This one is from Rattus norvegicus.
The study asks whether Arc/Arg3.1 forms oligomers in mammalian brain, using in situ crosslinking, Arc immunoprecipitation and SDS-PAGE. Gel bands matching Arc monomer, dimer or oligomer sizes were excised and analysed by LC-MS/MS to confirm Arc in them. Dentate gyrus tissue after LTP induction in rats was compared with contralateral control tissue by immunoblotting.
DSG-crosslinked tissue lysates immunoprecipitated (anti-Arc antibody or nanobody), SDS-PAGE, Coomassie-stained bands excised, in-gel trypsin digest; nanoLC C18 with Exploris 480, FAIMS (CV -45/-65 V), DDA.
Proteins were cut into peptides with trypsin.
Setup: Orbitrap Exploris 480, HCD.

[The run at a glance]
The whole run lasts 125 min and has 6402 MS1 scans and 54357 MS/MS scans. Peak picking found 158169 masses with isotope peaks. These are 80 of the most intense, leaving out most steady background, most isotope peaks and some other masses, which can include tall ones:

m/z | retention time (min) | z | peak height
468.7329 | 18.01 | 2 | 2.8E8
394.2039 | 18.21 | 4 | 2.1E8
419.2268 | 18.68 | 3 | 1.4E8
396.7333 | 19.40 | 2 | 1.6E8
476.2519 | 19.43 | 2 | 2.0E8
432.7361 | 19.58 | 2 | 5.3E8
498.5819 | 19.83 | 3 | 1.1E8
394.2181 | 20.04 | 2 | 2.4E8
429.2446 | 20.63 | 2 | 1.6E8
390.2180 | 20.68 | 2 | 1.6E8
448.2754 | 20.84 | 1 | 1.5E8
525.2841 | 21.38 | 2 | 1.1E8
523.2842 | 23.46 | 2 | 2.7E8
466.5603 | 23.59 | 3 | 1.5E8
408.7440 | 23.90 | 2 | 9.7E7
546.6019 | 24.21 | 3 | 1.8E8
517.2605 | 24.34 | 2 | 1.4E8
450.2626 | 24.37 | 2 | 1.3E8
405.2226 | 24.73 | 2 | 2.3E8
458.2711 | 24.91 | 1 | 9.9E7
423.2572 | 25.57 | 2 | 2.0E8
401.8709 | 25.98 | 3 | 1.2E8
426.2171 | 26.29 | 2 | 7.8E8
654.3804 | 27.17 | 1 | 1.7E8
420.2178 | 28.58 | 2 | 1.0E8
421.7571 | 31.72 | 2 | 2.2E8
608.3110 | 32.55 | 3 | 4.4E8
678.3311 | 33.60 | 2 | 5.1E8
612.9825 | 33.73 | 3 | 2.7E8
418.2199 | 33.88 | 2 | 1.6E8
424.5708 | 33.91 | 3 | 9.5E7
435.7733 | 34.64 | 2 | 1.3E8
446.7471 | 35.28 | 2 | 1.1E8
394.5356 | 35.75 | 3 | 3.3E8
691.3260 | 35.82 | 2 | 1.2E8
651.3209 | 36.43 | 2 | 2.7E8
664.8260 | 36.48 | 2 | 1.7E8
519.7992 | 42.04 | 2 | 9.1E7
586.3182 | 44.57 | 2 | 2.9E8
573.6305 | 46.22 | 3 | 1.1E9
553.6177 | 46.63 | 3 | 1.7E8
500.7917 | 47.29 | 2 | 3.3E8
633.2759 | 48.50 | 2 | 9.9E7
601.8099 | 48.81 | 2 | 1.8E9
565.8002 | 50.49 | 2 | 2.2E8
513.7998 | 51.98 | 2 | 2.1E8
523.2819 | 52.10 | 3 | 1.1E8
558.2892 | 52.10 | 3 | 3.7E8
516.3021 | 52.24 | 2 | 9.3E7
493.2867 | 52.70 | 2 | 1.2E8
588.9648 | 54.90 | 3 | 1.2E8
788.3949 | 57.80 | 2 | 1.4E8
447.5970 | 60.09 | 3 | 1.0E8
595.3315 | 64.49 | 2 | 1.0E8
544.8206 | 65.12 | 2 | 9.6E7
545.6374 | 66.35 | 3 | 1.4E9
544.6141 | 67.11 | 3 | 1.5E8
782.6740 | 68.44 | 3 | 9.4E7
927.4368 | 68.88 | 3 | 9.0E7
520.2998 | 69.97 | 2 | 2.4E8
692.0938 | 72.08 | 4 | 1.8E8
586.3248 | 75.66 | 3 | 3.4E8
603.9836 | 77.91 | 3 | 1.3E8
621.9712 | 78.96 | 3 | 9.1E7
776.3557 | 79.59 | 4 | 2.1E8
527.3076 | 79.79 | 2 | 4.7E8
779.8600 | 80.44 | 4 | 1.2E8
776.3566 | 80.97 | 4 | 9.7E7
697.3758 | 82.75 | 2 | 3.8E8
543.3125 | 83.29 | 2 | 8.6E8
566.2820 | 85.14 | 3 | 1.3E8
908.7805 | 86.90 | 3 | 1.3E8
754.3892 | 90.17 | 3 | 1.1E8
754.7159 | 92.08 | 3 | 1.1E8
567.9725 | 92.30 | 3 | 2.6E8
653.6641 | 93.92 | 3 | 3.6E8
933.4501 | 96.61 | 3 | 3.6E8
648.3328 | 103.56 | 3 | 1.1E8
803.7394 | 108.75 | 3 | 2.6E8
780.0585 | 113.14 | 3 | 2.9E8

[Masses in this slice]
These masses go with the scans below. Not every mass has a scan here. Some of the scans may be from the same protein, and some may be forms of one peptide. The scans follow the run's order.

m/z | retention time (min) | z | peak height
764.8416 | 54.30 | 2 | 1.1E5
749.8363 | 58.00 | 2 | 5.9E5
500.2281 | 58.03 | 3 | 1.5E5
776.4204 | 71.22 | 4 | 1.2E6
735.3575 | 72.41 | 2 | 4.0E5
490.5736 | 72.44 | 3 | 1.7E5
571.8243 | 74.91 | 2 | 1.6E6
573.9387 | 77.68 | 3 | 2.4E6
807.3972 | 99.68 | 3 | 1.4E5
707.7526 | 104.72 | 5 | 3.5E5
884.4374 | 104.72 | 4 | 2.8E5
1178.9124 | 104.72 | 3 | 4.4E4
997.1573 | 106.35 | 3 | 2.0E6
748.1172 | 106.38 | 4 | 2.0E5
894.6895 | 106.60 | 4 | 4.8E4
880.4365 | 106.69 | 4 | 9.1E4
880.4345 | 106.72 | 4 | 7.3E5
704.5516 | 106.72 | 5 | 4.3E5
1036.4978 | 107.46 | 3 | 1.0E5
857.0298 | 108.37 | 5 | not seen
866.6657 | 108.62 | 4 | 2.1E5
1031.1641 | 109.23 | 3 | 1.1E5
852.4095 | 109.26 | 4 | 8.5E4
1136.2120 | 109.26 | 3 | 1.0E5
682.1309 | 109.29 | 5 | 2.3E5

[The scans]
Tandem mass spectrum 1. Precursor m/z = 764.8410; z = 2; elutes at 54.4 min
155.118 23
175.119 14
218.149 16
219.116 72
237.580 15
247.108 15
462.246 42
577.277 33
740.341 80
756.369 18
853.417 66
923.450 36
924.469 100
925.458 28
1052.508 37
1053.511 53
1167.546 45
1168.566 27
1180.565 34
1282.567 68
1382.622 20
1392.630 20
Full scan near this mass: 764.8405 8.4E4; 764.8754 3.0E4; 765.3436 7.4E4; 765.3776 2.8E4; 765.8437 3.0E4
What each peak is: 175.119 [y(1)], 219.116 [a(2)], 247.108 [b(2)], 462.246 [y(3)], 577.277 [y(4)], 740.341 [y(5)], 853.417 [y(6)], 924.469 [y(7)], 1053.511 [y(8)], 1167.546 [y(9)], 1282.567 [y(10)]
ID: M[Oxidation]VDNEAIYDIC[Propionamide]R (0.75)

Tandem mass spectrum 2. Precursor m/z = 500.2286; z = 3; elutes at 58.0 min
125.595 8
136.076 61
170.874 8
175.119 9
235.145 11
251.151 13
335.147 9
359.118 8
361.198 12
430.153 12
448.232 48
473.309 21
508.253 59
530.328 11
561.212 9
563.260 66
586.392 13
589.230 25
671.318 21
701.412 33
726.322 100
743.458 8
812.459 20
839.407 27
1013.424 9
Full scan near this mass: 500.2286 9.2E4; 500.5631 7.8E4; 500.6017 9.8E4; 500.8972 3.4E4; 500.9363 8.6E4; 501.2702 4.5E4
What each peak is: 136.076 [immonium Y], 175.119 [y(1)], 335.147 [y(2)], 359.118 [DNE internal], 430.153 [DNEA internal], 448.232 [y(3)], 563.260 [y(4)], 589.230 [b(5)], 726.322 [y(5)], 839.407 [y(6)]
ID: MVDNEAIYDIC[Carbamidomethyl]R (0.99)
Probable co-eluting peptide: HLQEYQDLLNVK (3+, m/z 500.60): 251.151 [b(2)], 473.309 [y(4)], 508.253 [b(4)], 586.392 [y(5)], 671.318 [b(5)]

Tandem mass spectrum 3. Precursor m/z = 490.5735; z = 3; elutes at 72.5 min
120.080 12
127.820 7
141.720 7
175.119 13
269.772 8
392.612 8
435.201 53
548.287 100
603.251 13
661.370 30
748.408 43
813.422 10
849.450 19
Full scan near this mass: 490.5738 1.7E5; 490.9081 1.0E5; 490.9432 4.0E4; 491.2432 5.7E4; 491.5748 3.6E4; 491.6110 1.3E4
What each peak is: 120.080 [immonium F], 175.119 [y(1)], 435.201 [y(3)], 548.287 [y(4)], 603.251 [b(8)-H2O], 661.370 [y(5)], 748.408 [y(6)], 849.450 [y(7)]
ID: GGGTGSGFTSLLMER (0.90)

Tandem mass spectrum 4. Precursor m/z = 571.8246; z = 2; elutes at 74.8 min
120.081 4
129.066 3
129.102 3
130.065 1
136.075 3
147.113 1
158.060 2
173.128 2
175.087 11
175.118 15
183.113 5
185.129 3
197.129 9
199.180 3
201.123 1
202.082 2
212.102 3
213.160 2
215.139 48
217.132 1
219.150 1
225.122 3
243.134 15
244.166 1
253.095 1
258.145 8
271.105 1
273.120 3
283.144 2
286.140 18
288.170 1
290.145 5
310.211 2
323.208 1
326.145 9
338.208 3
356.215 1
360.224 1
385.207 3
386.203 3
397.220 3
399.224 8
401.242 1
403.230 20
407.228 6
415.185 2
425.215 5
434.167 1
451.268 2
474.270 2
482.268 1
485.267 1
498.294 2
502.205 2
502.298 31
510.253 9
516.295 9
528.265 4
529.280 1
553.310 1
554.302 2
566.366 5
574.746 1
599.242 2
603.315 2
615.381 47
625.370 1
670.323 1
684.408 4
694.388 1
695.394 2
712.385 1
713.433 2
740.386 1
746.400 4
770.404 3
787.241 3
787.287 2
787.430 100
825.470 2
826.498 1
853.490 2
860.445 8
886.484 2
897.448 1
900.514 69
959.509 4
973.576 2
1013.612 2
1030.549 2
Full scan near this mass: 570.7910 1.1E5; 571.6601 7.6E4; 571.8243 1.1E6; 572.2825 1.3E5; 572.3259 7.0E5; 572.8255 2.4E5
What each peak is: 175.118 [y(1)], 213.160 [LV internal], 215.139 [a(2)], 225.122 [b(2)-H2O], 243.134 [b(2)], 258.145 [ID[Carbamidomethyl]-CO internal], 273.120 [y(2)-NH3], 286.140 [ID[Carbamidomethyl] internal], 290.145 [y(2)], 338.208 [b(3)-H2O], 356.215 [b(3)], 385.207 [D[Carbamidomethyl]LV internal], 386.203 [y(3)-NH3], 399.224 [IID[Carbamidomethyl] internal], 403.230 [y(3)], 485.267 [y(4)-NH3], 498.294 [y(8)-H2O²⁺], 502.298 [y(4)], 510.253 [b(4)-H2O], 528.265 [b(4)], 615.381 [y(5)], 770.404 [y(6)-NH3], 787.430 [y(6)], 900.514 [y(7)]
ID: EIID[Carbamidomethyl]LVLDR (0.90)

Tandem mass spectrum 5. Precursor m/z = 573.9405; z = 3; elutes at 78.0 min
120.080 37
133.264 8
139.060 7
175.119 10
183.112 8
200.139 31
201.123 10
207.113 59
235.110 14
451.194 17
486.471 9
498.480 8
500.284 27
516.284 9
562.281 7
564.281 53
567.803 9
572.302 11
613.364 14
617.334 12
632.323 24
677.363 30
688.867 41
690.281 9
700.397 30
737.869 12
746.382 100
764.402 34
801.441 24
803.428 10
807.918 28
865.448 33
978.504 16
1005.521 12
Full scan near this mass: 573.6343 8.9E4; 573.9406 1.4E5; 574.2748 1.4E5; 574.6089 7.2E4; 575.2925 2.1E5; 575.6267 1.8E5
What each peak is: 120.080 [immonium F], 175.119 [y(1)], 183.112 [SL-H2O internal], 201.123 [SL internal], 207.113 [a(2)], 235.110 [b(2)], 451.194 [y(3)], 500.284 [y(4)-CH4SO], 564.281 [y(4)], 613.364 [y(5)-CH4SO], 677.363 [y(5)], 690.281 [b(9)-H2O], 700.397 [y(6)-CH4SO], 746.382 [y(6)-H2O], 764.402 [y(6)], 801.441 [y(7)-CH4SO], 865.448 [y(7)]
ID: SFGGGTGSGFTSLLM[Oxidation]ER (0.90)

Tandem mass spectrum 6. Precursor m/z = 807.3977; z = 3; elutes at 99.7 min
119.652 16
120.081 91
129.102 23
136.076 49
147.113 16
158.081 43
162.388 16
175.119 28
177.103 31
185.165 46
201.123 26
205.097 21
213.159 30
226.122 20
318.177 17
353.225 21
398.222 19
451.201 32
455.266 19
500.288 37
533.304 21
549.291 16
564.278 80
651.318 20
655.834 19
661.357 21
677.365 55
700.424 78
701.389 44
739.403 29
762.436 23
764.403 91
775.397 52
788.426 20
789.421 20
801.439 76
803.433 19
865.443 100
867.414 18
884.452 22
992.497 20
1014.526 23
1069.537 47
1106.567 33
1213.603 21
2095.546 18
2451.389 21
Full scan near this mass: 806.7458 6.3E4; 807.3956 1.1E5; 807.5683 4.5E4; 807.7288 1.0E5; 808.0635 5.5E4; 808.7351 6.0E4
Relative to scan 5, the neutral mass is about 700.37 Da heavier. Shared peaks include that scan's y(1), y(3), y(4), y(5), y(6) and y(7).
What each peak is: 120.081 [immonium F], 175.119 [y(1)], 177.103 [a(2)], 185.165 [LV-CO internal], 201.123 [SL internal], 205.097 [b(2)], 213.159 [LV internal], 318.177 [b(3)], 451.201 [y(3)], 564.278 [y(4)], 677.365 [y(5)], 701.389 [b(6)], 764.403 [y(6)], 865.443 [y(7)], 992.497 [b(9)], 1069.537 [y(9)], 1213.603 [y(11)]
ID: GFLVFHSFGGGTGSGFTSLLM[Oxidation]ER (0.99)

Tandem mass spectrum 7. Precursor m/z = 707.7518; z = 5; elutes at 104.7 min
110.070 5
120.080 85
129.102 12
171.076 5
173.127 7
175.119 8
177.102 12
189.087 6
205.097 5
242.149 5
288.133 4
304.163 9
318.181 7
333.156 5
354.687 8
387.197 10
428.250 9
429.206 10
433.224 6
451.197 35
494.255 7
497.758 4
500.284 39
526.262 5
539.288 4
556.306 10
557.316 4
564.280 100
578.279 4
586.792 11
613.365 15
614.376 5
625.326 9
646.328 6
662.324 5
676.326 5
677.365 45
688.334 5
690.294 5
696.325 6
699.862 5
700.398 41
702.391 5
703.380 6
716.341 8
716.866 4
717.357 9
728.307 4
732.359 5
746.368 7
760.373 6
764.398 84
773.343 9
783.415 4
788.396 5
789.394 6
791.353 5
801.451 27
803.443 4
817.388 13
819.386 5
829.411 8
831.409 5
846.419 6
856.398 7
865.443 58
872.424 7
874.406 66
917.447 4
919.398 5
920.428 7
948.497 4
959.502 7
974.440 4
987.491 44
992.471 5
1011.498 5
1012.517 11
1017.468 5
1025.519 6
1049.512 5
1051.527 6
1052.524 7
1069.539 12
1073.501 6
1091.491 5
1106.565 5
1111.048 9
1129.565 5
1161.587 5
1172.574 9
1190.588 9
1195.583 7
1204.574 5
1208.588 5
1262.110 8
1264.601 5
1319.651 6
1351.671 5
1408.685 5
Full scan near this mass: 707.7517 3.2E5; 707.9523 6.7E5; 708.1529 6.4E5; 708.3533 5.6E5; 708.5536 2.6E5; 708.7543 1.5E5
Relative to scan 6, this peptide measures about 1114.55 Da heavier. The peaks in common include scan 6's y(1), y(3), y(4), y(5), y(6), y(7) and y(9). Moved by the same mass: that scan's b(2) to 1319.651 (b(12) here).
What each peak is: 110.070 [immonium H], 120.080 [immonium F], 171.076 [TS-H2O internal], 175.119 [y(1)], 177.102 [GF-CO internal], 189.087 [TS internal], 205.097 [GF internal], 242.149 [LQ internal], 304.163 [y(2)], 318.181 [GFL internal], 333.156 [QGF internal], 387.197 [y(3)-CH4SO], 428.250 [b(4)], 433.224 [y(7)²⁺], 451.197 [y(3)], 494.255 [b(9)²⁺], 497.758 [y(8)-H2O²⁺], 500.284 [y(4)-CH4SO], 526.262 [y(9)-H2O²⁺], 539.288 [b(5)-NH3], 556.306 [b(5)], 564.280 [y(4)], 578.279 [b(11)-NH3²⁺], 586.792 [b(11)²⁺], 613.365 [y(5)-CH4SO], 677.365 [y(5)], 700.398 [y(6)-CH4SO], 716.341 [b(6)], 716.866 [b(13)²⁺], 764.398 [y(6)], 788.396 [y(22)³⁺], 789.394 [a(7)], 801.451 [y(7)-CH4SO], 817.388 [b(7)], 831.409 [b(15)-NH3²⁺], 846.419 [a(8)], 856.398 [b(8)-H2O], 865.443 [y(7)], 874.406 [b(8)], 920.428 [y(18)-NH3²⁺], 959.502 [a(9)], 987.491 [b(9)], 1012.517 [y(8)], 1025.519 [b(18)²⁺], 1051.527 [y(9)-H2O], 1052.524 [y(9)-NH3], 1069.539 [y(9)], 1111.048 [b(21)²⁺], 1161.587 [b(22)²⁺], 1172.574 [b(11)], 1195.583 [y(11)-H2O], 1262.110 [b(25)²⁺], 1319.651 [b(12)]
ID: KLADQC[Carbamidomethyl]TGLQGFLVFHSFGGGTGSGFTSLLM[Oxidation]ER (0.99)

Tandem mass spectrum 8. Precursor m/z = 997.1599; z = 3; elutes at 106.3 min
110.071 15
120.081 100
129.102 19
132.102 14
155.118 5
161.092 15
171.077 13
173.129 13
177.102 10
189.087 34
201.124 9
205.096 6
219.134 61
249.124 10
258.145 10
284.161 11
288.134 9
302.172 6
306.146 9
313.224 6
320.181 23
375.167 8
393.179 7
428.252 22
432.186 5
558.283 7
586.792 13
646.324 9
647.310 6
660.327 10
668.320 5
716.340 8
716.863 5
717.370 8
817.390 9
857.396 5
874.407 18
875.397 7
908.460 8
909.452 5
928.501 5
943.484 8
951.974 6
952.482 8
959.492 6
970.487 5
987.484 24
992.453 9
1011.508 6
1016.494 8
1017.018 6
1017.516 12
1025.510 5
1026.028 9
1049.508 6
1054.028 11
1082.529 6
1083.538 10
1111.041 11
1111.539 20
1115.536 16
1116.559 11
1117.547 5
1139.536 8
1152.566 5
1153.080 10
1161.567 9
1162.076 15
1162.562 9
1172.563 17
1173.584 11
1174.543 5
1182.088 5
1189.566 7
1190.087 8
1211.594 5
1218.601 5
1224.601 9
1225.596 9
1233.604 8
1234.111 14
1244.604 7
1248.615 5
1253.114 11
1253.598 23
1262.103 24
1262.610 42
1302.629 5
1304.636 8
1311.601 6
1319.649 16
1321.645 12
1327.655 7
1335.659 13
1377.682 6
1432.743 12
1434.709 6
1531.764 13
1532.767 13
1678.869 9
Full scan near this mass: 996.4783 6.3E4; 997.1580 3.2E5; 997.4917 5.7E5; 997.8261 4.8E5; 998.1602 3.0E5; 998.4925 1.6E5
Against scan 7, the neutral mass is about 545.26 Da lighter. Recurring here: that scan's b(11), b(11)²⁺, b(12), b(13)²⁺, b(18)²⁺, b(21)²⁺, b(22)²⁺ and b(25)²⁺. Shifted by that mass: that scan's y(5) to 132.102 (y(1) here), y(6) to 219.134 (y(2) here), y(7) to 320.181 (y(3) here).
What each peak is: 110.071 [immonium H], 120.081 [immonium F], 132.102 [y(1)], 161.092 [TS-CO internal], 171.077 [TS-H2O internal], 177.102 [GF-CO internal], 189.087 [TS internal], 201.124 [y(2)-H2O], 205.096 [GF internal], 219.134 [y(2)], 249.124 [FT internal], 288.134 [GFT-H2O internal], 302.172 [y(3)-H2O], 306.146 [GFT internal], 313.224 [b(3)], 320.181 [y(3)], 393.179 [SGFT internal], 428.252 [b(4)], 558.283 [b(10)²⁺], 586.792 [b(11)²⁺], 660.327 [b(12)²⁺], 668.320 [y(7)], 716.340 [b(6)], 716.863 [b(13)²⁺], 717.370 [b(13)²⁺+i], 817.390 [b(7)], 857.396 [b(8)-NH3], 874.407 [b(8)], 908.460 [b(16)²⁺], 909.452 [y(18)²⁺], 943.484 [b(17)-NH3²⁺], 951.974 [b(17)²⁺], 952.482 [b(17)²⁺+i], 959.492 [a(9)], 987.484 [b(9)], 1016.494 [b(18)-H2O²⁺], 1017.018 [b(18)-NH3²⁺], 1017.516 [b(18)-NH3²⁺+i], 1025.510 [b(18)²⁺], 1049.508 [y(21)-H2O²⁺], 1054.028 [b(19)²⁺], 1082.529 [b(20)²⁺], 1111.041 [b(21)²⁺], 1111.539 [b(21)²⁺+i], 1115.536 [b(10)], 1152.566 [b(22)-H2O²⁺], 1161.567 [b(22)²⁺], 1162.076 [b(22)²⁺+i], 1172.563 [b(11)], 1174.543 [y(13)], 1190.087 [b(23)²⁺], 1224.601 [b(24)-H2O²⁺], 1233.604 [b(24)²⁺], 1234.111 [b(24)²⁺+i], 1253.114 [b(25)-H2O²⁺], 1253.598 [b(25)-NH3²⁺], 1262.103 [b(25)²⁺], 1262.610 [b(25)²⁺+i], 1302.629 [b(12)-NH3], 1311.601 [y(14)], 1319.649 [b(12)], 1335.659 [b(26)²⁺], 1432.743 [b(13)], 1531.764 [b(14)], 1532.767 [b(14)+i], 1678.869 [b(15)]
ID: KLADQC[Carbamidomethyl]TGLQGFLVFHSFGGGTGSGFTSL (0.99)

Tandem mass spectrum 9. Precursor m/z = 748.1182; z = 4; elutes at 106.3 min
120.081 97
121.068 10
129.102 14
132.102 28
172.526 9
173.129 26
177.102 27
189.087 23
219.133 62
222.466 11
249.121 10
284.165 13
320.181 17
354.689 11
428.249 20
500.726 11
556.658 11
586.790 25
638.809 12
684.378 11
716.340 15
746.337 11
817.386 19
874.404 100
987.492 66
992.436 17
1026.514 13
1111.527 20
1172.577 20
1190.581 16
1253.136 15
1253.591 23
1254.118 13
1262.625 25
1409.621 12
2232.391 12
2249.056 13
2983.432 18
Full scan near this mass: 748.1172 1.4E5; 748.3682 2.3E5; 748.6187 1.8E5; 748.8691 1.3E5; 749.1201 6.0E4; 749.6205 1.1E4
The same neutral mass as scan 8, in a different charge state and at about the same time. Shared peaks include that scan's b(7), b(8), b(9), b(11), b(11)²⁺, y(1), y(2) and y(3).
What each peak is: 120.081 [immonium F], 132.102 [y(1)], 189.087 [TS internal], 219.133 [y(2)], 249.121 [FT internal], 320.181 [y(3)], 428.249 [b(4)], 586.790 [b(11)²⁺], 716.340 [b(6)], 817.386 [b(7)], 874.404 [b(8)], 987.492 [b(9)], 1172.577 [b(11)], 1253.591 [b(25)-NH3²⁺]
ID: KLADQC[Carbamidomethyl]TGLQGFLVFHSFGGGTGSGFTSL (0.90)

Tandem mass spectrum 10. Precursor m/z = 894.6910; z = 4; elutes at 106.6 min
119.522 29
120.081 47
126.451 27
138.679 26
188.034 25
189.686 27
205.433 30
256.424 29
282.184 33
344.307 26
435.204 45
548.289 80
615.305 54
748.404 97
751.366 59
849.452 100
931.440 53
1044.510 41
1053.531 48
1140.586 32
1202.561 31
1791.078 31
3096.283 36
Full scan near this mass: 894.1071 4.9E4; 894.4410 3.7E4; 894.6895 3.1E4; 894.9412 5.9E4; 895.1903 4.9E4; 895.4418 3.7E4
What each peak is: 120.081 [immonium F], 282.184 [b(2)-NH3], 435.204 [y(3)], 548.289 [y(4)], 615.305 [b(11)²⁺], 748.404 [y(6)], 849.452 [y(7)], 931.440 [b(8)], 1044.510 [b(9)], 1053.531 [y(9)], 1140.586 [y(10)]
ID: [Carbamidomethyl]-KLADQC[Carbamidomethyl]TGLQGFLVFHSFGGGTGSGFTSLLMER (0.30) or K[Carbamidomethyl]LADQC[Carbamidomethyl]TGLQGFLVFHSFGGGTGSGFTSLLMER (0.05)
The doubt is over which residue is modified.

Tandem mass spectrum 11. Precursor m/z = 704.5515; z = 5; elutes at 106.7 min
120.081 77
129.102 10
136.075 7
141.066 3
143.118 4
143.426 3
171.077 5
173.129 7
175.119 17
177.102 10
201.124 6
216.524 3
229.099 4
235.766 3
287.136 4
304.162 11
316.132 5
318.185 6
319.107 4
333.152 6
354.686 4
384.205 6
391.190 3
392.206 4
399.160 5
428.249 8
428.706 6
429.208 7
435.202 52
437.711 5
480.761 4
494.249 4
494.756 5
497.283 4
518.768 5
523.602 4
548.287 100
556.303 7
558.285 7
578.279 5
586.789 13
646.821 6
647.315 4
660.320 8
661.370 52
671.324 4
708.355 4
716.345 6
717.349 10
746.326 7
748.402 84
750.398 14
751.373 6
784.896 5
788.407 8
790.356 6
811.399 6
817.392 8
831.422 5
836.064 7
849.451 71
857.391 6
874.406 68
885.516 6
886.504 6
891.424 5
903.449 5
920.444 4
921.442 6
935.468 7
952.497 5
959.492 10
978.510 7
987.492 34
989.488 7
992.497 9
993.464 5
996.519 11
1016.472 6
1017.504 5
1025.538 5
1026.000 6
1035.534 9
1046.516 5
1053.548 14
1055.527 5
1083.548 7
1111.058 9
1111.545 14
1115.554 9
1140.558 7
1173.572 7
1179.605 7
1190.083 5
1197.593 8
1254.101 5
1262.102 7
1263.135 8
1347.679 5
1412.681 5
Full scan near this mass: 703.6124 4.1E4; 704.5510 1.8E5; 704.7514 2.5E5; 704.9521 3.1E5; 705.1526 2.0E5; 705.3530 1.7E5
Against scan 7, this peptide measures about 16.00 Da lighter. Shared peaks include that scan's b(8), b(9), b(9)²⁺, b(11)²⁺, b(21)²⁺, b(25)²⁺, y(1) and y(2). Moved by the same mass: that scan's y(3) to 435.202, y(4) to 548.287, y(5) to 661.370, y(6) to 748.402, y(7) to 849.451.
What each peak is: 120.081 [immonium F], 173.129 [SL-CO internal], 175.119 [y(1)], 201.124 [SL internal], 287.136 [y(2)-NH3], 304.162 [y(2)], 319.107 [C[Carbamidomethyl]TG internal], 384.205 [VFH internal], 428.249 [b(4)], 428.706 [b(8)-H2O²⁺], 435.202 [y(3)], 437.711 [b(8)²⁺], 494.249 [b(9)²⁺], 518.768 [y(9)-NH3²⁺], 548.287 [y(4)], 556.303 [b(5)], 558.285 [b(10)²⁺], 578.279 [b(11)-NH3²⁺], 586.789 [b(11)²⁺], 660.320 [b(12)²⁺], 661.370 [y(5)], 708.355 [b(13)-NH3²⁺], 716.345 [b(6)], 748.402 [y(6)], 817.392 [b(7)], 831.422 [b(15)-NH3²⁺], 849.451 [y(7)], 857.391 [b(8)-NH3], 874.406 [b(8)], 959.492 [a(9)], 978.510 [y(8)-H2O], 987.492 [b(9)], 996.519 [y(8)], 1035.534 [y(9)-H2O], 1053.548 [y(9)], 1111.058 [b(21)²⁺], 1115.554 [b(10)], 1140.558 [y(10)], 1173.572 [precursor³⁺], 1190.083 [b(23)²⁺], 1197.593 [y(11)], 1262.102 [b(25)²⁺], 1412.681 [y(14)]
ID: KLADQC[Carbamidomethyl]TGLQGFLVFHSFGGGTGSGFTSLLMER (0.99)

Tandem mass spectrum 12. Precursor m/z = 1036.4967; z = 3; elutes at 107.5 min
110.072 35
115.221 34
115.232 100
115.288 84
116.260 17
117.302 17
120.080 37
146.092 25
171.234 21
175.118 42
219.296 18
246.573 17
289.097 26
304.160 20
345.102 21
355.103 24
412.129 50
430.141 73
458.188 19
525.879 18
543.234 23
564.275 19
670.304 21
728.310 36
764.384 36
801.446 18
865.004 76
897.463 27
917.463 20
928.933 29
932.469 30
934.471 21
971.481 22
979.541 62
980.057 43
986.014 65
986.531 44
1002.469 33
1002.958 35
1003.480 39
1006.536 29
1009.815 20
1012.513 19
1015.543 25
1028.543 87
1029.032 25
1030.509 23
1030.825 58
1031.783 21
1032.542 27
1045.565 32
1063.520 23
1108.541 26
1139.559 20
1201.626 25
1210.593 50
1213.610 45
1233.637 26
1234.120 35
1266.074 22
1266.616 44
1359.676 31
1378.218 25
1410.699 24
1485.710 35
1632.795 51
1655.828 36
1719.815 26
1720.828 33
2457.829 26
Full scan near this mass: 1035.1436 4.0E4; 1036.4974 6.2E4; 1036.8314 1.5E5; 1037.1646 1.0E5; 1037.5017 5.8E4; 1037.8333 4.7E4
Relative to scan 7, this peptide measures about 427.25 Da lighter. Shared peaks include that scan's y(1), y(2), y(4), y(6) and y(8).
What each peak is: 110.072 [immonium H], 120.080 [immonium F], 175.118 [y(1)], 289.097 [b(2)], 304.160 [y(2)], 430.141 [b(4)-NH3], 543.234 [b(5)-NH3], 564.275 [y(4)], 670.304 [b(6)-H2O], 728.310 [b(7)-NH3], 764.384 [y(6)], 801.446 [y(7)-CH4SO], 928.933 [y(18)²⁺], 1002.469 [y(19)²⁺], 1012.513 [y(8)], 1030.509 [precursor-H2O³⁺], 1030.825 [precursor-NH3³⁺], 1108.541 [y(21)²⁺], 1139.559 [y(10)-NH3], 1210.593 [y(23)²⁺], 1213.610 [y(11)], 1359.676 [y(26)²⁺], 1485.710 [y(15)], 1632.795 [y(16)], 1719.815 [y(17)], 1720.828 [y(17)+i]
ID: QC[Carbamidomethyl]TGLQGFLVFHSFGGGTGSGFTSLLM[Oxidation]ER (0.99)

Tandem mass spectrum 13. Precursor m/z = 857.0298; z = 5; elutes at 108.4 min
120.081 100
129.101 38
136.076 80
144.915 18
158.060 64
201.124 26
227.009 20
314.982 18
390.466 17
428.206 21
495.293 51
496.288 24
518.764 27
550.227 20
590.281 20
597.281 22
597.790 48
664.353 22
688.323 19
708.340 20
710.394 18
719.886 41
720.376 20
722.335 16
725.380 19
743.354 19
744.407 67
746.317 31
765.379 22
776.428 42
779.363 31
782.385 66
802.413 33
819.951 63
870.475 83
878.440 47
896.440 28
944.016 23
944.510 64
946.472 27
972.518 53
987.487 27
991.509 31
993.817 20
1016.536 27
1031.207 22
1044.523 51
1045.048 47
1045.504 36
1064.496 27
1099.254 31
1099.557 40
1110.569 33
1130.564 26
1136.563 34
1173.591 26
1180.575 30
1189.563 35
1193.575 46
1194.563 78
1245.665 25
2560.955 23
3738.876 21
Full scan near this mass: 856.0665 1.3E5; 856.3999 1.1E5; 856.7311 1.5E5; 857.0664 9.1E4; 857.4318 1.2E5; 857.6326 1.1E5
What each peak is: 120.081 [immonium F], 129.101 [y(1)-H2O], 136.076 [immonium Y], 428.206 [b(4)], 495.293 [y(4)], 719.886 [y(12)²⁺], 746.317 [b(7)], 776.428 [y(13)²⁺], 819.951 [y(14)²⁺], 870.475 [y(15)²⁺], 944.016 [y(16)²⁺], 972.518 [y(17)²⁺], 1044.523 [y(19)²⁺], 1189.563 [b(24)-NH3²⁺]
ID: LADQC[Carbamidomethyl]TGLQGFLVFHSFGGGTGSGFTSLLMERLSVDYGKK (0.90)

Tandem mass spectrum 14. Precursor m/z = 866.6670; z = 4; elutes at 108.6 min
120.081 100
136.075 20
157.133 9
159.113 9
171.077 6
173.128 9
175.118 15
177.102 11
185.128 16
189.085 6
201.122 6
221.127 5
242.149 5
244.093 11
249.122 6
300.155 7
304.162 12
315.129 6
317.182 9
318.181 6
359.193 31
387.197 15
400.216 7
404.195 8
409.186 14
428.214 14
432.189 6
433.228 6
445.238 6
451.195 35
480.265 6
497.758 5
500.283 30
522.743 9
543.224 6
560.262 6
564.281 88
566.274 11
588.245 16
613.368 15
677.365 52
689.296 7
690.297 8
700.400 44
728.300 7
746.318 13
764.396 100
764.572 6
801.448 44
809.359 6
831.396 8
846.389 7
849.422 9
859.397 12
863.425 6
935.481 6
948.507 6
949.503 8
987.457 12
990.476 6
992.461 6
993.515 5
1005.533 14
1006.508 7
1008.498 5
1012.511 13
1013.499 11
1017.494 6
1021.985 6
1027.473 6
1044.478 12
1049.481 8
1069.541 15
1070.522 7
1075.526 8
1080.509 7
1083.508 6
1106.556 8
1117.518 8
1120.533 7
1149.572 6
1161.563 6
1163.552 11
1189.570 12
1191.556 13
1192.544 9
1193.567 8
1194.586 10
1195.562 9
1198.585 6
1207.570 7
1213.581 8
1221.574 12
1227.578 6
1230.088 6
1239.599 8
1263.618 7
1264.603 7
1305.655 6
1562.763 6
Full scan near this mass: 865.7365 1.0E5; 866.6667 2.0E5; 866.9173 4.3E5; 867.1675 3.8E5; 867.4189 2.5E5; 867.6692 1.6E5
What each peak is: none made
ID: not identified

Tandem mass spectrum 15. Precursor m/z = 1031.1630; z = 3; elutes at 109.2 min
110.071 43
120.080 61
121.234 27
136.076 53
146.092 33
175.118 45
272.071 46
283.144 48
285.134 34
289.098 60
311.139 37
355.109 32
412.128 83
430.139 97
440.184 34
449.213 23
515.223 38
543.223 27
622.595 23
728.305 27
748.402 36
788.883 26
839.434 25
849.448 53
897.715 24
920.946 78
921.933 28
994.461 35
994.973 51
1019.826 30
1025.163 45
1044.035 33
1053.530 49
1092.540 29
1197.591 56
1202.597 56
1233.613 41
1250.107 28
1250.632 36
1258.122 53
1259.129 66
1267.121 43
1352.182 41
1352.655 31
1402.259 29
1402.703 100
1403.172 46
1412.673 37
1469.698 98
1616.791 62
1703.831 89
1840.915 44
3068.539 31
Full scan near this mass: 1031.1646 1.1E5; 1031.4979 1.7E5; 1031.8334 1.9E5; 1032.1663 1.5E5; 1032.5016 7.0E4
Compared with scan 12, this peptide measures about 16.00 Da lighter. Shared peaks include that scan's b(2) and y(1). Shifted by that mass, divided by the ion's charge: that scan's y(11) to 1197.591, y(15) to 1469.698, y(16) to 1616.791, y(17) to 1703.831, y(18)²⁺ to 920.946.
What each peak is: 110.071 [immonium H], 120.080 [immonium F], 175.118 [y(1)], 272.071 [b(2)-NH3], 285.134 [FH internal], 289.098 [b(2)], 430.139 [b(4)-NH3], 543.223 [b(5)-NH3], 728.305 [b(7)-NH3], 748.402 [y(6)], 849.448 [y(7)], 920.946 [y(18)²⁺], 994.461 [y(19)²⁺], 1025.163 [precursor-H2O³⁺], 1053.530 [y(9)], 1197.591 [y(11)], 1202.597 [y(23)²⁺], 1233.613 [b(11)-H2O], 1258.122 [y(24)-NH3²⁺], 1412.673 [y(14)], 1469.698 [y(15)], 1616.791 [y(16)], 1703.831 [y(17)]
ID: QC[Carbamidomethyl]TGLQGFLVFHSFGGGTGSGFTSLLMER (0.90)

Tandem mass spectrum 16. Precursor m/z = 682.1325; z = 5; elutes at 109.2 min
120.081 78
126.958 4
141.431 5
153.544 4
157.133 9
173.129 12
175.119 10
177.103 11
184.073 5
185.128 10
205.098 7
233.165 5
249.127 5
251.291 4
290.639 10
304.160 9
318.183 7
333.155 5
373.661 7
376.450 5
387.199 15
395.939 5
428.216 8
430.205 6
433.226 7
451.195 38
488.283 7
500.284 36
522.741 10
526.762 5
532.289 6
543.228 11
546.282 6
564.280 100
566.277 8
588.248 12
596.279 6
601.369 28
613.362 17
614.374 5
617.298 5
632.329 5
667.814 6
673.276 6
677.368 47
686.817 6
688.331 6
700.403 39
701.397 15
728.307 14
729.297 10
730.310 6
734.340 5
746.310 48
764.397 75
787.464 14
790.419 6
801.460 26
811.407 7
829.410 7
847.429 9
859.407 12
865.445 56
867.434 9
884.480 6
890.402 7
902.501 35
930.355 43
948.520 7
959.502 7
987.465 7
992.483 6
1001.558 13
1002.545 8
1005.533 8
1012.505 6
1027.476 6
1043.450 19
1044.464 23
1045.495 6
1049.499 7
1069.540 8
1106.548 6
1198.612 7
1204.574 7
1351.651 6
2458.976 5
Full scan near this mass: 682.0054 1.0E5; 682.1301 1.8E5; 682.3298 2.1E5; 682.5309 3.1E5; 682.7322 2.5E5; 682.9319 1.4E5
Compared with scan 7, the neutral mass is about 128.10 Da lighter. Shared peaks include scan 7's y(3), y(4), y(5), y(6), y(7), y(7)²⁺, y(8) and y(9). Shifted by that mass: scan 7's b(5) to 428.216 (b(4) here), b(6) to 588.248 (b(5) here), b(8) to 746.310 (b(7) here), b(9) to 859.407 (b(8) here), b(11) to 1044.464 (b(10) here).
What each peak is: 120.081 [immonium F], 157.133 [a(2)], 175.119 [y(1)], 177.103 [GF-CO internal], 185.128 [b(2)], 205.098 [GF internal], 304.160 [y(2)], 318.183 [GFL internal], 333.155 [QGF internal], 387.199 [y(3)-CH4SO], 428.216 [b(4)], 433.226 [y(7)²⁺], 451.195 [y(3)], 500.284 [y(4)-CH4SO], 526.762 [y(9)-NH3²⁺], 564.280 [y(4)], 588.248 [b(5)], 613.362 [y(5)-CH4SO], 677.368 [y(5)], 700.403 [y(6)-CH4SO], 728.307 [b(7)-H2O], 729.297 [b(7)-NH3], 734.340 [y(15)-H2O²⁺], 746.310 [b(7)], 764.397 [y(6)], 847.429 [y(7)-H2O], 859.407 [b(8)], 865.445 [y(7)], 948.520 [y(8)-CH4SO], 987.465 [b(9)], 1005.533 [y(9)-CH4SO], 1012.505 [y(8)], 1044.464 [b(10)], 1069.540 [y(9)]
ID: LADQC[Carbamidomethyl]TGLQGFLVFHSFGGGTGSGFTSLLM[Oxidation]ER (0.99)

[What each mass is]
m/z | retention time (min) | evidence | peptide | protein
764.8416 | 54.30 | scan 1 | M[Oxidation]VDNEAIYDIC[Propionamide]R (uncertain) | Tuba1a (or a close relative), if the peptide is right
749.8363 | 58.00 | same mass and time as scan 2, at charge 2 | MVDNEAIYDIC[Carbamidomethyl]R | Tuba1a (or a close relative)
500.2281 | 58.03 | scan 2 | MVDNEAIYDIC[Carbamidomethyl]R | Tuba1a (or a close relative)
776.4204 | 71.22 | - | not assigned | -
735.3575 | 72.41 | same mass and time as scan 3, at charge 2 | GGGTGSGFTSLLMER | Tuba1a (or a close relative)
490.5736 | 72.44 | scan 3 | GGGTGSGFTSLLMER | Tuba1a (or a close relative)
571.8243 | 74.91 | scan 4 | EIID[Carbamidomethyl]LVLDR | Tuba1a (or a close relative)
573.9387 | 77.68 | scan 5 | SFGGGTGSGFTSLLM[Oxidation]ER | Tuba1a (or a close relative)
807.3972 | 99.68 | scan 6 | GFLVFHSFGGGTGSGFTSLLM[Oxidation]ER | Tuba1a (or a close relative)
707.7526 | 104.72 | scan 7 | KLADQC[Carbamidomethyl]TGLQGFLVFHSFGGGTGSGFTSLLM[Oxidation]ER | Tuba1a (or a close relative)
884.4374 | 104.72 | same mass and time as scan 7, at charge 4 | KLADQC[Carbamidomethyl]TGLQGFLVFHSFGGGTGSGFTSLLM[Oxidation]ER | Tuba1a (or a close relative)
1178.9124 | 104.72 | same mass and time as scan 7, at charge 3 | KLADQC[Carbamidomethyl]TGLQGFLVFHSFGGGTGSGFTSLLM[Oxidation]ER | Tuba1a (or a close relative)
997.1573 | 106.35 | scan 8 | KLADQC[Carbamidomethyl]TGLQGFLVFHSFGGGTGSGFTSL | Tuba1a (or a close relative)
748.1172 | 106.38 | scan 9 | KLADQC[Carbamidomethyl]TGLQGFLVFHSFGGGTGSGFTSL | Tuba1a (or a close relative)
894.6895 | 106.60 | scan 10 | [Carbamidomethyl]-KLADQC[Carbamidomethyl]TGLQGFLVFHSFGGGTGSGFTSLLMER (only a guess) | Tuba1a (or a close relative), if the peptide is right
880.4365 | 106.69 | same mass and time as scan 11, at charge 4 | KLADQC[Carbamidomethyl]TGLQGFLVFHSFGGGTGSGFTSLLMER | Tuba1a (or a close relative)
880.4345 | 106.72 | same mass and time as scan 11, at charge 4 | KLADQC[Carbamidomethyl]TGLQGFLVFHSFGGGTGSGFTSLLMER | Tuba1a (or a close relative)
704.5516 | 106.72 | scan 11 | KLADQC[Carbamidomethyl]TGLQGFLVFHSFGGGTGSGFTSLLMER | Tuba1a (or a close relative)
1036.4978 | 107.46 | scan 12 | QC[Carbamidomethyl]TGLQGFLVFHSFGGGTGSGFTSLLM[Oxidation]ER | Tuba1a (or a close relative)
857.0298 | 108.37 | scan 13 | LADQC[Carbamidomethyl]TGLQGFLVFHSFGGGTGSGFTSLLMERLSVDYGKK | Tuba1a (or a close relative)
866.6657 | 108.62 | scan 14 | not assigned | -
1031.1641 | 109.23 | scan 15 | QC[Carbamidomethyl]TGLQGFLVFHSFGGGTGSGFTSLLMER | Tuba1a (or a close relative)
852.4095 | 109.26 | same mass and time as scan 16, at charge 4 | LADQC[Carbamidomethyl]TGLQGFLVFHSFGGGTGSGFTSLLM[Oxidation]ER | Tuba1a (or a close relative)
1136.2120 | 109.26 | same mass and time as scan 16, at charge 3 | LADQC[Carbamidomethyl]TGLQGFLVFHSFGGGTGSGFTSLLM[Oxidation]ER | Tuba1a (or a close relative)
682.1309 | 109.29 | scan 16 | LADQC[Carbamidomethyl]TGLQGFLVFHSFGGGTGSGFTSLLM[Oxidation]ER | Tuba1a (or a close relative)

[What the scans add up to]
- Scans 2, 3, 4, 5, 6, 7, 8, 9, 11, 12, 13, 15 and 16: 10 peptides of Tubulin alpha-1A chain (Tuba1a, P68370). These scans cover residues 113-121, 124-164 and 203-214 of its 451 residues. Each could also come from a close relative. Scans 1 and 10 may belong here too.